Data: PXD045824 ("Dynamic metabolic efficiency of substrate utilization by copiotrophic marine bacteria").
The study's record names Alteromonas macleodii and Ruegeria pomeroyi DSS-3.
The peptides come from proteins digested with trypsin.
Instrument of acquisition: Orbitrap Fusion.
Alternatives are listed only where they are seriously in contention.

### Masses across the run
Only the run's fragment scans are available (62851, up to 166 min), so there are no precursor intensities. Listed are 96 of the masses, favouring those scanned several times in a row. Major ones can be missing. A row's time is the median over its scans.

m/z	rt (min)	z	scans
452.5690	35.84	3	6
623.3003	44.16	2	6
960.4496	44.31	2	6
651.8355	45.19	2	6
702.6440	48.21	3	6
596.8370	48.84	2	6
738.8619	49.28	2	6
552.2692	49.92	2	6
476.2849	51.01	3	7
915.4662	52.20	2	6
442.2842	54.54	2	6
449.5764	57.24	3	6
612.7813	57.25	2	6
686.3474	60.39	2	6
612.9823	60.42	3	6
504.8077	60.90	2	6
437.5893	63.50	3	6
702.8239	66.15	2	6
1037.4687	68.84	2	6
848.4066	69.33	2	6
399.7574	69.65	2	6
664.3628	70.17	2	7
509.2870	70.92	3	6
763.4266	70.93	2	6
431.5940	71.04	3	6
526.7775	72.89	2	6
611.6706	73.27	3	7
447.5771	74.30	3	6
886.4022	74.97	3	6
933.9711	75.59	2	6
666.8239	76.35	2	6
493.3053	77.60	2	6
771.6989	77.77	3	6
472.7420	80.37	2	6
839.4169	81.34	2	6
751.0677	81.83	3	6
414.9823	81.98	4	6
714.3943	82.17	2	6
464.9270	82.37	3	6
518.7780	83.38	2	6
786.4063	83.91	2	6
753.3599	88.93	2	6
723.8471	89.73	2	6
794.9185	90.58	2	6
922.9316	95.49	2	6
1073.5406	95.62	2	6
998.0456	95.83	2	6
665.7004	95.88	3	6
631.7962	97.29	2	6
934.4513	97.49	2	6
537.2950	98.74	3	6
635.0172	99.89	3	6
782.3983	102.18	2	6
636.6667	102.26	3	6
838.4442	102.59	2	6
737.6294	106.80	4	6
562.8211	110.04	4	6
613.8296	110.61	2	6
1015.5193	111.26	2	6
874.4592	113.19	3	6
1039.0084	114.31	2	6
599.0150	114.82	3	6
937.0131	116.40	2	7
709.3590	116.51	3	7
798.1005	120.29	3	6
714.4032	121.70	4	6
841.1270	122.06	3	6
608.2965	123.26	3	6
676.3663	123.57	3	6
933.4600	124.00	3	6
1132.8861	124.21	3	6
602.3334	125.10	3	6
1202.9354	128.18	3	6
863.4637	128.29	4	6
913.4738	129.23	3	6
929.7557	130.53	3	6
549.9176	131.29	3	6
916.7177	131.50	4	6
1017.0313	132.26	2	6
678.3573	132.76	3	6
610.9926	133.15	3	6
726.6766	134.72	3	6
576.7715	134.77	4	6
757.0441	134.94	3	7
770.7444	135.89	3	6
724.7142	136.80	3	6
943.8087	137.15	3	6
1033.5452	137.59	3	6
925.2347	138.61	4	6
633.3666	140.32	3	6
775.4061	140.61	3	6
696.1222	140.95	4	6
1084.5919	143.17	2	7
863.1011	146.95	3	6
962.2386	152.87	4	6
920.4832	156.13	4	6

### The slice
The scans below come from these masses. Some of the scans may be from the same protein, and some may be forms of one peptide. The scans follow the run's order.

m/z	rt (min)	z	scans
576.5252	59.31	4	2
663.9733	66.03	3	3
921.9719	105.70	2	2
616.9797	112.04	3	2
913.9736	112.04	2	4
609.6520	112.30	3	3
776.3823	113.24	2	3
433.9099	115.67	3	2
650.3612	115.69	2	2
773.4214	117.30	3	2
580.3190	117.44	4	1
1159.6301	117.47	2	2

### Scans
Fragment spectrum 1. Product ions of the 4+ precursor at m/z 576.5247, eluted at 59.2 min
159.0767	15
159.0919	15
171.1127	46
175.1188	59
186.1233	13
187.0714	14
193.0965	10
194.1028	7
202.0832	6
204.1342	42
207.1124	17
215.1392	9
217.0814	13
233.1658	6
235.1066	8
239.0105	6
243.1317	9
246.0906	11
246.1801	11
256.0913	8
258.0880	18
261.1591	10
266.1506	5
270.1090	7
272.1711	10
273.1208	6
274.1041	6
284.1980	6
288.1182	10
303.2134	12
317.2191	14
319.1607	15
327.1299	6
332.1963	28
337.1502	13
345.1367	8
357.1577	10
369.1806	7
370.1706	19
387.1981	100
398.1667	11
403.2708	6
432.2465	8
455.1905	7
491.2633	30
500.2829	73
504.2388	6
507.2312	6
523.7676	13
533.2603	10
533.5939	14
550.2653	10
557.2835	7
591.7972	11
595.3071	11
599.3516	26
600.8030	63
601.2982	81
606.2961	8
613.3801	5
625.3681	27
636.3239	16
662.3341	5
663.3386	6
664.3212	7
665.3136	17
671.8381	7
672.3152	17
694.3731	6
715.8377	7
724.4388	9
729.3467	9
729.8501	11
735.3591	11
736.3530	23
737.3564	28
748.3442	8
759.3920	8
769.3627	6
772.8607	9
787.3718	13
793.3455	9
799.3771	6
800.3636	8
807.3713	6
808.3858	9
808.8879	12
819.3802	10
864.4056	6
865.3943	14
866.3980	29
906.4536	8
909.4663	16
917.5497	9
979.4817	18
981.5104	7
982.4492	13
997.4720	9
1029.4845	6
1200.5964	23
Proposed sequence: AGGKGWDQTGAKGDTNC[Carbamidomethyl]VIPDR
Confidence: secure, 99%
What each peak is:
imm(W): 159.0919
y1: 175.1188
y3^2: 194.1028
GDT-18 internal: 256.0913
y2-17: 273.1208
GDT internal: 274.1041
y3-17: 370.1706
y3: 387.1981
y4: 500.2829
b6: 557.2835
y5: 599.3516
y12-18^2: 664.3212
b14^2: 665.3136
b7: 672.3152
b15^2: 715.8377
y6: 759.3920
b16^2: 772.8607
b8: 800.3636
y16-17^2: 865.3943
b11: 1029.4845
Looks chimeric with: LGTDAAPGHSQVYLDGK, 3+, precursor 576.96. Ions: b2 171.1127, y2 204.1342, y3 319.1607, y4 432.2465, y5 595.3071, y6 694.3731, y8 909.4663, y11 1200.5964

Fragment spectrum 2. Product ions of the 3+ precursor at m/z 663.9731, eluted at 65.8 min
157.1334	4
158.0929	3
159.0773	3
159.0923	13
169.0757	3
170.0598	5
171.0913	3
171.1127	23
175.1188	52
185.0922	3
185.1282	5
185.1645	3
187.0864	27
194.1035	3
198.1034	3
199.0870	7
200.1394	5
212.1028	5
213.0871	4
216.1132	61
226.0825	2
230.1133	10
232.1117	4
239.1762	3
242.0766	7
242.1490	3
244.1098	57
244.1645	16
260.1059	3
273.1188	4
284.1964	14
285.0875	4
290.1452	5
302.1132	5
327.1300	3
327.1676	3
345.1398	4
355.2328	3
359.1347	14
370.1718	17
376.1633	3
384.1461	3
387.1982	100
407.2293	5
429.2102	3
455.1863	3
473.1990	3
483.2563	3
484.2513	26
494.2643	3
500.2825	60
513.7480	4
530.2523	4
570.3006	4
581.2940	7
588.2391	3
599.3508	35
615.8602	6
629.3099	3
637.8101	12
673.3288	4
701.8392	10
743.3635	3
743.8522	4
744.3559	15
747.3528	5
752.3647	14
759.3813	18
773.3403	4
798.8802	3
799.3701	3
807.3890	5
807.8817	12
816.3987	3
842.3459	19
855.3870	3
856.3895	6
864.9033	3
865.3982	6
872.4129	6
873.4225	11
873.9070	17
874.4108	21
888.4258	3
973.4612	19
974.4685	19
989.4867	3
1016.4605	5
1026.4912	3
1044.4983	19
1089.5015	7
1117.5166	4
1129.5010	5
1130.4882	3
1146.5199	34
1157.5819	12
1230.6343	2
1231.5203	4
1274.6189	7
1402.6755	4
Against scan 1, this peptide measures about 313.17 Da lighter. Recurring here: scan 1's y1, y3, y3^2, y4, y5 and y6. Moved by the same mass: scan 1's b6 to 244.1098 (b2 here), b7 to 359.1347 (b3 here).
Proposed sequence: GWDQTGAKGDTNC[Carbamidomethyl]VIPDR
Confidence: secure, 99%
What each peak is:
y1-17: 158.0929
TG internal: 159.0773
imm(W): 159.0923
y1: 175.1188
PD-28 internal: 185.0922
y3^2: 194.1035
AK internal: 200.1394
QT-18 internal: 212.1028
PD internal: 213.0871
a2: 216.1132
QT internal: 230.1133
C[Carbamidomethyl]V-28 internal: 232.1117
b2: 244.1098
C[Carbamidomethyl]V internal: 260.1059
y2-17: 273.1188
y2: 290.1452
WD internal: 302.1132
DQT-18 internal: 327.1300
DQT internal: 345.1398
b3: 359.1347
y3-17: 370.1718
y3: 387.1982
y4-17: 483.2563
y4: 500.2825
b5: 588.2391
y5: 599.3508
y11^2: 637.8101
y12^2: 673.3288
y13^2: 701.8392
y14-18^2: 743.3635
y14-17^2: 743.8522
y14^2: 752.3647
y6: 759.3813
y15-18^2: 807.3890
y15-17^2: 807.8817
y15^2: 816.3987
y7-17: 856.3895
y16-18^2: 864.9033
y16-17^2: 865.3982
y7: 873.4225
y16^2: 873.9070
y16^2 13C: 874.4108
y8: 974.4685
y9: 1089.5015
y10-17: 1129.5010
y10: 1146.5199
b12: 1231.5203
y11: 1274.6189
y13: 1402.6755

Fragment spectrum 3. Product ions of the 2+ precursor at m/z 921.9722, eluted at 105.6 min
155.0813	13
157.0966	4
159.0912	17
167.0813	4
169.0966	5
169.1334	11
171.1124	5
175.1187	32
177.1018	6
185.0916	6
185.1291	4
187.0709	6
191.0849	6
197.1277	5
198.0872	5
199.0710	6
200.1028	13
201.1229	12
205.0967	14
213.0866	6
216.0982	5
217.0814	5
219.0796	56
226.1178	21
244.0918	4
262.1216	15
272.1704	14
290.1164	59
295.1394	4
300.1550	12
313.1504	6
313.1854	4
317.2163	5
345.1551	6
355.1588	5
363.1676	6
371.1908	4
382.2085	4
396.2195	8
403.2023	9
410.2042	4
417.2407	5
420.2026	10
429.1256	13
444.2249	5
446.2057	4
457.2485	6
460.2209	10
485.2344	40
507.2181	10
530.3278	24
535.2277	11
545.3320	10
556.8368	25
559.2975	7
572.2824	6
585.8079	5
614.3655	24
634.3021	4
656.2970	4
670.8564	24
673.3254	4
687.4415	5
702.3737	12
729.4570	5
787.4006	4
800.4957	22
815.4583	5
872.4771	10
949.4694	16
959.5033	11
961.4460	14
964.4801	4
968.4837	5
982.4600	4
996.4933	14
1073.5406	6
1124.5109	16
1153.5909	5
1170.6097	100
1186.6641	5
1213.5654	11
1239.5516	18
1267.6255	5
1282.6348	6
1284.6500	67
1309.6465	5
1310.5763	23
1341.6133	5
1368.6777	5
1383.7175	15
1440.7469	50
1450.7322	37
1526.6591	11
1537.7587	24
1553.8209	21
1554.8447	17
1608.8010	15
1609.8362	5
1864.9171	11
Proposed sequence: M[Oxidation]AALGVNPNSGLGDLLER
Confidence: secure, 99%
What each peak is:
b2-64: 155.0813
GV internal: 157.0966
LG internal: 171.1124
y1: 175.1187
AL internal: 185.1291
a2: 191.0849
b2: 219.0796
b3-64: 226.1178
a3: 262.1216
b3: 290.1164
AALG internal: 313.1854
b5-64: 396.2195
b4: 403.2023
y3: 417.2407
b5: 460.2209
y4: 530.3278
b6: 559.2975
y11^2: 585.8079
b7-17: 656.2970
b7: 673.3254
y6: 702.3737
y7: 815.4583
y8: 872.4771
y9: 959.5033
b11-64: 964.4801
y10: 1073.5406
y11-17: 1153.5909
y11: 1170.6097
y12-17: 1267.6255
y12: 1284.6500
y13: 1383.7175
y14: 1440.7469
y15: 1553.8209
Looks chimeric with: GFLSEADYNNVVDNMR, 2+, precursor 922.41. Ions: b2 205.0967, y3 420.2026, y4 535.2277, y8 961.4460, y9 1124.5109, y11 1310.5763

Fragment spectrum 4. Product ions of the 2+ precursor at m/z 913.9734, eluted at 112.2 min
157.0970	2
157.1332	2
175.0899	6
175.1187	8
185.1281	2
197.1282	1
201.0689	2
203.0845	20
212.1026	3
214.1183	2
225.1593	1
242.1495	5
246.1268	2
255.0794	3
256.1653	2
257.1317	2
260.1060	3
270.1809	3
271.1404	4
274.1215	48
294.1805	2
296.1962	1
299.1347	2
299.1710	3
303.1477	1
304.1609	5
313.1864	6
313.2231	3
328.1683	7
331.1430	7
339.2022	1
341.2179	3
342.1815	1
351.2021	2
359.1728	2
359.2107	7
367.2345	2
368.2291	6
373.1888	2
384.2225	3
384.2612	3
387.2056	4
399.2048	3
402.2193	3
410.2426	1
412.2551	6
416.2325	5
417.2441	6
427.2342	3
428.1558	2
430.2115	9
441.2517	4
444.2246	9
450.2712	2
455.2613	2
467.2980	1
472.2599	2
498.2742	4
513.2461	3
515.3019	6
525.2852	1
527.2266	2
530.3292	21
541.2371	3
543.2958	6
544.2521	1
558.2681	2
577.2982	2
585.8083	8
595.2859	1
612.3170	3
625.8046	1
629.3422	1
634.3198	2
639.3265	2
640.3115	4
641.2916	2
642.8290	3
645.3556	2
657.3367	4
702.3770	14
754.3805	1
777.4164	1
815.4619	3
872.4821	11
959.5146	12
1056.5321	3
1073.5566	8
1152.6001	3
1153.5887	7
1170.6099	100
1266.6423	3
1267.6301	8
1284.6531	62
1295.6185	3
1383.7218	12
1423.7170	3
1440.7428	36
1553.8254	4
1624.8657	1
Relative to scan 3, the neutral mass is about 16.00 Da lighter. Shared peaks include that scan's y9, y10, y11, y11^2, y12, y13, y14 and y15. Moved by the same mass: that scan's b2 to 203.0845, b3 to 274.1215, b4 to 387.2056, b5 to 444.2246, b6 to 543.2958.
Proposed sequence: MAALGVNPNSGLGDLLER
Confidence: secure, 99%
What each peak is:
GV internal: 157.0970
AL-28 internal: 157.1332
a2: 175.0899
y1: 175.1187
AL internal: 185.1281
b2: 203.0845
NP internal: 212.1026
VN internal: 214.1183
ALG internal: 242.1495
a3: 246.1268
AAL internal: 256.1653
LGV internal: 270.1809
GVN internal: 271.1404
b3: 274.1215
PNS internal: 299.1347
y2: 304.1609
AALG internal: 313.1864
ALGV internal: 341.2179
a4: 359.2107
LGVN internal: 384.2225
b4: 387.2056
a5: 416.2325
y3: 417.2441
b5: 444.2246
a6: 515.3019
b6-18: 525.2852
y4: 530.3292
b6: 543.2958
y11-17^2: 577.2982
y11^2: 585.8083
a7: 629.3422
y12-17^2: 634.3198
b7-18: 639.3265
b7-17: 640.3115
y12^2: 642.8290
y5: 645.3556
b7: 657.3367
y6: 702.3770
y15^2: 777.4164
y7: 815.4619
y8: 872.4821
y9: 959.5146
y10-17: 1056.5321
y10: 1073.5566
y11-18: 1152.6001
y11-17: 1153.5887
y11: 1170.6099
y12-18: 1266.6423
y12-17: 1267.6301
y12: 1284.6531
y13: 1383.7218
y14-17: 1423.7170
y14: 1440.7428
y15: 1553.8254
y16: 1624.8657

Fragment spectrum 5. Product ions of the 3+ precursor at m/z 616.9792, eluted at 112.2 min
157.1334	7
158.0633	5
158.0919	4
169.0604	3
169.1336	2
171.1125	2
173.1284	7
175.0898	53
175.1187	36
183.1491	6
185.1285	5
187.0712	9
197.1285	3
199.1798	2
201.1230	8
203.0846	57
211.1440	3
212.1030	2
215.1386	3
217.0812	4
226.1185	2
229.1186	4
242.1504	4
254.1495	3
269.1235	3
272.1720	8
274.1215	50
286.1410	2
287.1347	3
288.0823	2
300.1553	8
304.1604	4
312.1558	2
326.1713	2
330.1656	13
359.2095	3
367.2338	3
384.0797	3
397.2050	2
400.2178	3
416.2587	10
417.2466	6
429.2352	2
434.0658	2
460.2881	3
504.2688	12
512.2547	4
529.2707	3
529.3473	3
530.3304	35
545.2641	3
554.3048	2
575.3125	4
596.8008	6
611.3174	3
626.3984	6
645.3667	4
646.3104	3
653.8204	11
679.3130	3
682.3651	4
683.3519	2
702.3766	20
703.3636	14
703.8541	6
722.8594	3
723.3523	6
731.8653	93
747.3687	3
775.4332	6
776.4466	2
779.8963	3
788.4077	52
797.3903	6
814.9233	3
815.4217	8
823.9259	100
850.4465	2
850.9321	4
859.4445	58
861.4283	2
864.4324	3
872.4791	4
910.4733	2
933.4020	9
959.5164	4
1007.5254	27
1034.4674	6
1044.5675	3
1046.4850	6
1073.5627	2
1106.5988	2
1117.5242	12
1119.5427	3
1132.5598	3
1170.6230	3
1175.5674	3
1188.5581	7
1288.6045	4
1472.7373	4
Proposed sequence: unassigned

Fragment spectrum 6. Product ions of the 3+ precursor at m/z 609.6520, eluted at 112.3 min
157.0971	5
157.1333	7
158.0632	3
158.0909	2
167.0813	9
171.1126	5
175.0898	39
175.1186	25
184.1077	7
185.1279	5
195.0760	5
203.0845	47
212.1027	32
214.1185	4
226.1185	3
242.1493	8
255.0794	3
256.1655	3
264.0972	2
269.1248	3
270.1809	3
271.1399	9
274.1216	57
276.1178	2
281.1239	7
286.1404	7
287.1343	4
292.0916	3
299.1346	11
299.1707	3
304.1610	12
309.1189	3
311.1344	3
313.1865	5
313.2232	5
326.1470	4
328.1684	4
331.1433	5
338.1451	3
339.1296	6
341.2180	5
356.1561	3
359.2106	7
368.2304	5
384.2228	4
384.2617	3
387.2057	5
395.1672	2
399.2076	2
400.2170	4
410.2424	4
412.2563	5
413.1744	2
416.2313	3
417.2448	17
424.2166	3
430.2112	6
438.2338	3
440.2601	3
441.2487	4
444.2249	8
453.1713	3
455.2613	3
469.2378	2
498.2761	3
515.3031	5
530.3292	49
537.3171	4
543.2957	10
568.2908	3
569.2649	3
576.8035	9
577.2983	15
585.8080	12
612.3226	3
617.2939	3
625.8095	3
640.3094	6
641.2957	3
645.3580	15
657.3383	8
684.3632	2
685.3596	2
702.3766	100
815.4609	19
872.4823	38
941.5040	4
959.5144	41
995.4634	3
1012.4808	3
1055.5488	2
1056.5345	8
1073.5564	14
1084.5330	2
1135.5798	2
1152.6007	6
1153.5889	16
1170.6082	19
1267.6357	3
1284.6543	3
The same neutral mass as scan 4, at another charge and at about the same time. Shared peaks include scan 4's y6, y7, y8, y9, y10, y11, y11^2 and y12.
Proposed sequence: MAALGVNPNSGLGDLLER
Confidence: secure, 99%
What each peak is:
GV internal: 157.0971
AL-28 internal: 157.1333
y1-17: 158.0909
LG internal: 171.1126
a2: 175.0898
y1: 175.1186
NP-28 internal: 184.1077
AL internal: 185.1279
b2: 203.0845
NP internal: 212.1027
VN internal: 214.1185
ALG internal: 242.1493
AAL internal: 256.1655
LGV internal: 270.1809
GVN internal: 271.1399
b3: 274.1216
PNS-18 internal: 281.1239
LGD internal: 286.1404
y2-17: 287.1343
PNS internal: 299.1346
y2: 304.1610
AALG internal: 313.1865
NPN internal: 326.1470
ALGV internal: 341.2180
PNSG internal: 356.1561
a4: 359.2106
LGVN internal: 384.2228
b4: 387.2057
y3-17: 400.2170
NPNS internal: 413.1744
a5: 416.2313
y3: 417.2448
b5: 444.2249
PNSGL internal: 469.2378
a6: 515.3031
y4: 530.3292
b6: 543.2957
y11-18^2: 576.8035
y11-17^2: 577.2983
y11^2: 585.8080
b7-17: 640.3094
y5: 645.3580
b7: 657.3383
y6-18: 684.3632
y6: 702.3766
y7: 815.4609
y8: 872.4823
y9-18: 941.5040
y9: 959.5144
b11-17: 995.4634
b11: 1012.4808
y10-18: 1055.5488
y10-17: 1056.5345
y10: 1073.5564
y11-18: 1152.6007
y11-17: 1153.5889
y11: 1170.6082
y12-17: 1267.6357
y12: 1284.6543

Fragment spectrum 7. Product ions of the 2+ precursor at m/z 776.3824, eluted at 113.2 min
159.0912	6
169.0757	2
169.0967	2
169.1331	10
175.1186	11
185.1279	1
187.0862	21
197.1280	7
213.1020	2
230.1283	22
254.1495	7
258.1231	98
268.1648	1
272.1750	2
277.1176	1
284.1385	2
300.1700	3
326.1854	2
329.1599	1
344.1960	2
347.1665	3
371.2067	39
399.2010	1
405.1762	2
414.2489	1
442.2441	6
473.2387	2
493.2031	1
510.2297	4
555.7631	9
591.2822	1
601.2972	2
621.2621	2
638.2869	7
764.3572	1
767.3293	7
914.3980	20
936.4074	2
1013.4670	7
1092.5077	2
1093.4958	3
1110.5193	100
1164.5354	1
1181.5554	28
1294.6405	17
Proposed sequence: AWLAPVFEQYGDR
Confidence: secure, 99%
What each peak is:
imm(W): 159.0912
AP internal: 169.0967
PV-28 internal: 169.1331
y1: 175.1186
LA internal: 185.1279
PV internal: 197.1280
a2: 230.1283
b2: 258.1231
APV internal: 268.1648
WL-28 internal: 272.1750
FE internal: 277.1176
WL internal: 300.1700
y3-18: 329.1599
PVF internal: 344.1960
y3: 347.1665
b3: 371.2067
FEQ internal: 405.1762
a4: 414.2489
b4: 442.2441
PVFE internal: 473.2387
y4-17: 493.2031
y4: 510.2297
y9^2: 555.7631
y10^2: 591.2822
PVFEQ internal: 601.2972
y5-17: 621.2621
y5: 638.2869
PVFEQY internal: 764.3572
y6: 767.3293
y7: 914.3980
y8: 1013.4670
y9-18: 1092.5077
y9-17: 1093.4958
y9: 1110.5193
y10-17: 1164.5354
y10: 1181.5554
y11: 1294.6405

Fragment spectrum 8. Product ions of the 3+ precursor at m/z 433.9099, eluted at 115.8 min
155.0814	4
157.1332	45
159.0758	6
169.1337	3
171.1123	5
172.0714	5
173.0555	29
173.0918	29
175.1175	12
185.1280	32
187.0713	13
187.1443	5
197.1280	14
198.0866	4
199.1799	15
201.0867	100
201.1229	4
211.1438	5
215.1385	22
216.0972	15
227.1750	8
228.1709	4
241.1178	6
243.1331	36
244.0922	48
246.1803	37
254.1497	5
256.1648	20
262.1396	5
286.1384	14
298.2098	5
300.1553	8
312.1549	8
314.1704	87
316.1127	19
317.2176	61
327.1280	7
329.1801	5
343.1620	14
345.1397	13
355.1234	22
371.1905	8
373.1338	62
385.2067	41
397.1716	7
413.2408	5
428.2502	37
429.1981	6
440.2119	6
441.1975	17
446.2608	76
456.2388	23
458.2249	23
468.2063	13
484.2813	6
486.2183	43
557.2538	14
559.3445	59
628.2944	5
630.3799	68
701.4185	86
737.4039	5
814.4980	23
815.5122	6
Proposed sequence: GDAEILAAIEAVK
Confidence: secure, 99%
What each peak is:
LA-28 internal: 157.1332
DA-28 internal: 159.0758
AV internal: 171.1123
b2: 173.0555
AE-28 internal: 173.0918
LA internal: 185.1280
DA internal: 187.0713
IL-28 internal: 199.1799
AE internal: 201.0867
EI-28 internal: 215.1385
a3: 216.0972
IL internal: 227.1750
y2-18: 228.1709
EI internal: 243.1331
b3: 244.0922
y2: 246.1803
LAA internal: 256.1648
ILA internal: 298.2098
EAV internal: 300.1553
AEI internal: 314.1704
DAE internal: 316.1127
y3: 317.2176
a4: 345.1397
b4-18: 355.1234
b4: 373.1338
AAIE internal: 385.2067
IEAV internal: 413.2408
y4-18: 428.2502
DAEI internal: 429.1981
y4: 446.2608
a5: 458.2249
b5-18: 468.2063
b5: 486.2183
y5: 559.3445
y6: 630.3799
y7: 701.4185
y8: 814.4980

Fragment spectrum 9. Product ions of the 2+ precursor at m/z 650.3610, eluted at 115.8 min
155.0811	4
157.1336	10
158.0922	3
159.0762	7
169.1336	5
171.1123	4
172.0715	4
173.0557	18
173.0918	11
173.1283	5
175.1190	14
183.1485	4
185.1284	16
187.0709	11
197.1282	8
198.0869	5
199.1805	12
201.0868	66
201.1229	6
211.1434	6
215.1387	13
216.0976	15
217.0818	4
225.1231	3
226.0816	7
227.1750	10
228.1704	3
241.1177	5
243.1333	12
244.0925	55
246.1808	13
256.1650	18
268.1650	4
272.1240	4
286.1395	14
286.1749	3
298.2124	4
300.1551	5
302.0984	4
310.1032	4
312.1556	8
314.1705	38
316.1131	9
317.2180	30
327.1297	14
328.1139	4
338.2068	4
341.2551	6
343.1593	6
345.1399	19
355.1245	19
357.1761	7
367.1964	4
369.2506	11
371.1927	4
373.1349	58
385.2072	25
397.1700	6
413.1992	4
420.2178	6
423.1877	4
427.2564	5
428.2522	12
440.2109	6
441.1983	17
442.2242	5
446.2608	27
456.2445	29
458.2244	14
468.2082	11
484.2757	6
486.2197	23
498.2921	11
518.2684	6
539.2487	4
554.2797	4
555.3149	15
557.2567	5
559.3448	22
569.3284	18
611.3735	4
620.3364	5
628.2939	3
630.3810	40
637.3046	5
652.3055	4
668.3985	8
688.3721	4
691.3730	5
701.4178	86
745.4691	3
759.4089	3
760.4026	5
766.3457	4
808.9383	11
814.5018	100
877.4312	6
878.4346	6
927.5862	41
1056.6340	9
Same neutral mass as scan 8, in a different charge state and at about the same time. The peaks in common include that scan's b5, y2, y3, y4, y5, y6, y7 and y8.
Proposed sequence: GDAEILAAIEAVK
Confidence: secure, 99%
What each peak is:
LA-28 internal: 157.1336
DA-28 internal: 159.0762
AV internal: 171.1123
b2: 173.0557
AE-28 internal: 173.0918
LA internal: 185.1284
DA internal: 187.0709
IL-28 internal: 199.1805
AE internal: 201.0868
EI-28 internal: 215.1387
a3: 216.0976
EI-18 internal: 225.1231
b3-18: 226.0816
IL internal: 227.1750
y2-18: 228.1704
EI internal: 243.1333
b3: 244.0925
y2: 246.1808
LAA internal: 256.1650
ILA internal: 298.2124
EAV internal: 300.1551
AEI internal: 314.1705
DAE internal: 316.1131
y3: 317.2180
a4: 345.1399
b4-18: 355.1245
ILAA internal: 369.2506
b4: 373.1349
AAIE internal: 385.2072
AEIL internal: 427.2564
y4-18: 428.2522
y4: 446.2608
a5: 458.2244
b5-18: 468.2082
b5: 486.2197
y5: 559.3448
y6: 630.3810
y7: 701.4178
y8: 814.5018
y9: 927.5862
y10: 1056.6340

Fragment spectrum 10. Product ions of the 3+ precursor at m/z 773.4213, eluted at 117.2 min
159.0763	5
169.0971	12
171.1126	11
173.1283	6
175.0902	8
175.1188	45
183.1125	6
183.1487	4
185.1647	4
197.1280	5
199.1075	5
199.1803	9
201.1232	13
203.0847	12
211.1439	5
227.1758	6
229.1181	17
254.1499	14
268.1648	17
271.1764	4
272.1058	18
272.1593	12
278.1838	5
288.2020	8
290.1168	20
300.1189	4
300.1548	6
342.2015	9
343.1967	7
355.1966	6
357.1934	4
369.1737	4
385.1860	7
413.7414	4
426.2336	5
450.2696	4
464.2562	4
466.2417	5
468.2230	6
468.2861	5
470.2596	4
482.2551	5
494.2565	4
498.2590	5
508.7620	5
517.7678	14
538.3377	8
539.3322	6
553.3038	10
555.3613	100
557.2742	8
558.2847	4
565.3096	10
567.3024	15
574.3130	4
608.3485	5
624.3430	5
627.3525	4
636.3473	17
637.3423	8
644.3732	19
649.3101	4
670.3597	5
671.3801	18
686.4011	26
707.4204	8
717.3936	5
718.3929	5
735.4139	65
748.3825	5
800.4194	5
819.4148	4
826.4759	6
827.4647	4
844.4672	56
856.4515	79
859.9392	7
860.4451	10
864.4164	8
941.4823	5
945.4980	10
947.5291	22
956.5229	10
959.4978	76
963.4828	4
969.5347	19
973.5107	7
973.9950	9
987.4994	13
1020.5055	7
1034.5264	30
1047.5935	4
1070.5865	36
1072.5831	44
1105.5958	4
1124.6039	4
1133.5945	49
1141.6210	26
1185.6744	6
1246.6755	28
Proposed sequence: GITNLHVPSDVIIDASMPAVIR
Confidence: secure, 99%
What each peak is:
AS internal: 159.0763
PA internal: 169.0971
b2: 171.1126
y1: 175.1188
VP internal: 197.1280
II-28 internal: 199.1803
ID-28 internal: 201.1232
II internal: 227.1758
ID internal: 229.1181
b3-18: 254.1499
PAV internal: 268.1648
y2-17: 271.1764
b3: 272.1593
y5^2: 278.1838
y2: 288.2020
PSD internal: 300.1189
IDA internal: 300.1548
IID internal: 342.2015
b4-17: 369.1737
TNLH internal: 466.2417
b5-17: 482.2551
b10-18^2: 508.7620
b10^2: 517.7678
y5-17: 538.3377
y5: 555.3613
b11^2: 567.3024
a6: 608.3485
b6: 636.3473
b13-18^2: 671.3801
y6: 686.4011
a7: 707.4204
b7-17: 718.3929
b7: 735.4139
y8: 844.4672
y9-18: 941.4823
y9: 959.4978
b10: 1034.5264
y10: 1072.5831
a11: 1105.5958
b11: 1133.5945
y11: 1185.6744
b12: 1246.6755
Looks chimeric with: MASLATLPDQLLDR, 2+, precursor 772.41. Ions: b2 203.0847, b3 290.1168, y5 644.3732, y7 856.4515, y8 969.5347, y9 1070.5865, y10 1141.6210

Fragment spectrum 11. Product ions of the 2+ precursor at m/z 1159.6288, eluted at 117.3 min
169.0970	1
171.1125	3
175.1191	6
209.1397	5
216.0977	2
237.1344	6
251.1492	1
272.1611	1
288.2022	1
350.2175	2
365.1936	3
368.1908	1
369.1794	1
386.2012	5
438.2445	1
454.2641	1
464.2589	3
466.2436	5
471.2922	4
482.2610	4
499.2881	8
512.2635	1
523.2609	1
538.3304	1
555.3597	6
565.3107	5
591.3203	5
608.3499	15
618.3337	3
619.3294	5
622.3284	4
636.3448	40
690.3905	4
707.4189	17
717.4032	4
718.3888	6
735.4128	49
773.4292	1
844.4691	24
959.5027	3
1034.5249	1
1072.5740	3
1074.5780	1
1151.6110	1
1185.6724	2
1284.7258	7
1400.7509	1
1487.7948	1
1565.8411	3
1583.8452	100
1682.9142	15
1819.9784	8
The same neutral mass as scan 10, at another charge and at about the same time. The peaks in common include scan 10's b10, y1, y2, y5, y8, y9, y10 and y11.
Proposed sequence: GITNLHVPSDVIIDASMPAVIR
Confidence: secure, 99%
What each peak is:
PA internal: 169.0970
b2: 171.1125
y1: 175.1191
HV-28 internal: 209.1397
TN internal: 216.0977
HV internal: 237.1344
LH internal: 251.1492
b3: 272.1611
y2: 288.2022
LHV internal: 350.2175
NLH internal: 365.1936
b4-18: 368.1908
b4-17: 369.1794
b4: 386.2012
NLHV internal: 464.2589
TNLH internal: 466.2436
a5: 471.2922
b5-17: 482.2610
b5: 499.2881
y5-17: 538.3304
y5: 555.3597
a6: 608.3499
b6-18: 618.3337
b6: 636.3448
a7: 707.4189
b7-18: 717.4032
b7-17: 718.3888
b7: 735.4128
y7: 773.4292
y8: 844.4691
y9: 959.5027
b10: 1034.5249
y10: 1072.5740
y20^2: 1074.5780
y11: 1185.6724
y12: 1284.7258
y15-18: 1565.8411
y15: 1583.8452
y16: 1682.9142
y17: 1819.9784

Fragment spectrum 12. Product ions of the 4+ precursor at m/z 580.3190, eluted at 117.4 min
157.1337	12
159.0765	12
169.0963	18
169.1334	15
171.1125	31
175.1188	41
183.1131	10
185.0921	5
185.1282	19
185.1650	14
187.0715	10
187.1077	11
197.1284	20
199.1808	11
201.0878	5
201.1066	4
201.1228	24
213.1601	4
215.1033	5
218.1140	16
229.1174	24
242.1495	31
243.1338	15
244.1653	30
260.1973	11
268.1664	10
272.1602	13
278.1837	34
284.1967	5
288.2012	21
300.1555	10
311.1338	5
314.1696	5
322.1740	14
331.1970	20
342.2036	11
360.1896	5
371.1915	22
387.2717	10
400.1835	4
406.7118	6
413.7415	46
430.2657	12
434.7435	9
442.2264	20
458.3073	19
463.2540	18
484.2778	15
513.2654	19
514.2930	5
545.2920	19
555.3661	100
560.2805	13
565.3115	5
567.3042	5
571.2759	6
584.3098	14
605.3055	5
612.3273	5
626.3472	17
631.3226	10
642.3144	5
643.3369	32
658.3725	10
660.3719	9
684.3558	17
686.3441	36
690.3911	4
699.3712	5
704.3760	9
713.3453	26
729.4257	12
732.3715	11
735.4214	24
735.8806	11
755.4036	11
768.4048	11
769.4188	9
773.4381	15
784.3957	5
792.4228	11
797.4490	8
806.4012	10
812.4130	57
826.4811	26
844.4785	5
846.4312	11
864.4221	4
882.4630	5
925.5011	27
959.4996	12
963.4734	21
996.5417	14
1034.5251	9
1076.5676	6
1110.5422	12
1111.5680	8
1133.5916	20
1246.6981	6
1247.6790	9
Same neutral mass as scan 11, in a different charge state and at about the same time. Shared peaks include scan 11's b7, b10, y1, y2, y5, y7, y8 and y9.
Proposed sequence: GITNLHVPSDVIIDASMPAVIR
Confidence: secure, 99%
What each peak is:
b2: 171.1125
y1: 175.1188
a3: 244.1653
PAV internal: 268.1664
b3: 272.1602
y5^2: 278.1837
AVI internal: 284.1967
y2: 288.2012
IDA internal: 300.1555
IID internal: 342.2036
y3: 387.2717
y8-18^2: 413.7415
y4: 458.3073
y5: 555.3661
b11^2: 567.3042
b7: 735.4214
y7: 773.4381
y15^2: 792.4228
y8: 844.4785
b17^2: 882.4630
y9: 959.4996
b10: 1034.5251
b11: 1133.5916
b12: 1246.6981

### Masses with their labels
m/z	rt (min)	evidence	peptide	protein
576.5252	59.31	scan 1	AGGKGWDQTGAKGDTNC[Carbamidomethyl]VIPDR	icd
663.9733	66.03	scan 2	GWDQTGAKGDTNC[Carbamidomethyl]VIPDR	icd
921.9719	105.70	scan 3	M[Oxidation]AALGVNPNSGLGDLLER	icd
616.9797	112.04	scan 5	no label	-
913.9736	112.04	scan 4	MAALGVNPNSGLGDLLER	icd
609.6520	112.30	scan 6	MAALGVNPNSGLGDLLER	icd
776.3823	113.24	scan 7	AWLAPVFEQYGDR	icd
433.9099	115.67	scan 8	GDAEILAAIEAVK	icd
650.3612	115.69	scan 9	GDAEILAAIEAVK	icd
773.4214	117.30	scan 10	GITNLHVPSDVIIDASMPAVIR	icd
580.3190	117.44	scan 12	GITNLHVPSDVIIDASMPAVIR	icd
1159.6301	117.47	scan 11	GITNLHVPSDVIIDASMPAVIR	icd

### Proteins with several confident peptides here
- Scans 1, 2, 3, 4, 6, 7, 8, 9, 10, 11 and 12: 6 peptides of Isocitrate dehydrogenase [NADP] (icd, Q5LKR6). These scans cover residues 278-308, 311-323 and 337-380 of its 737 residues.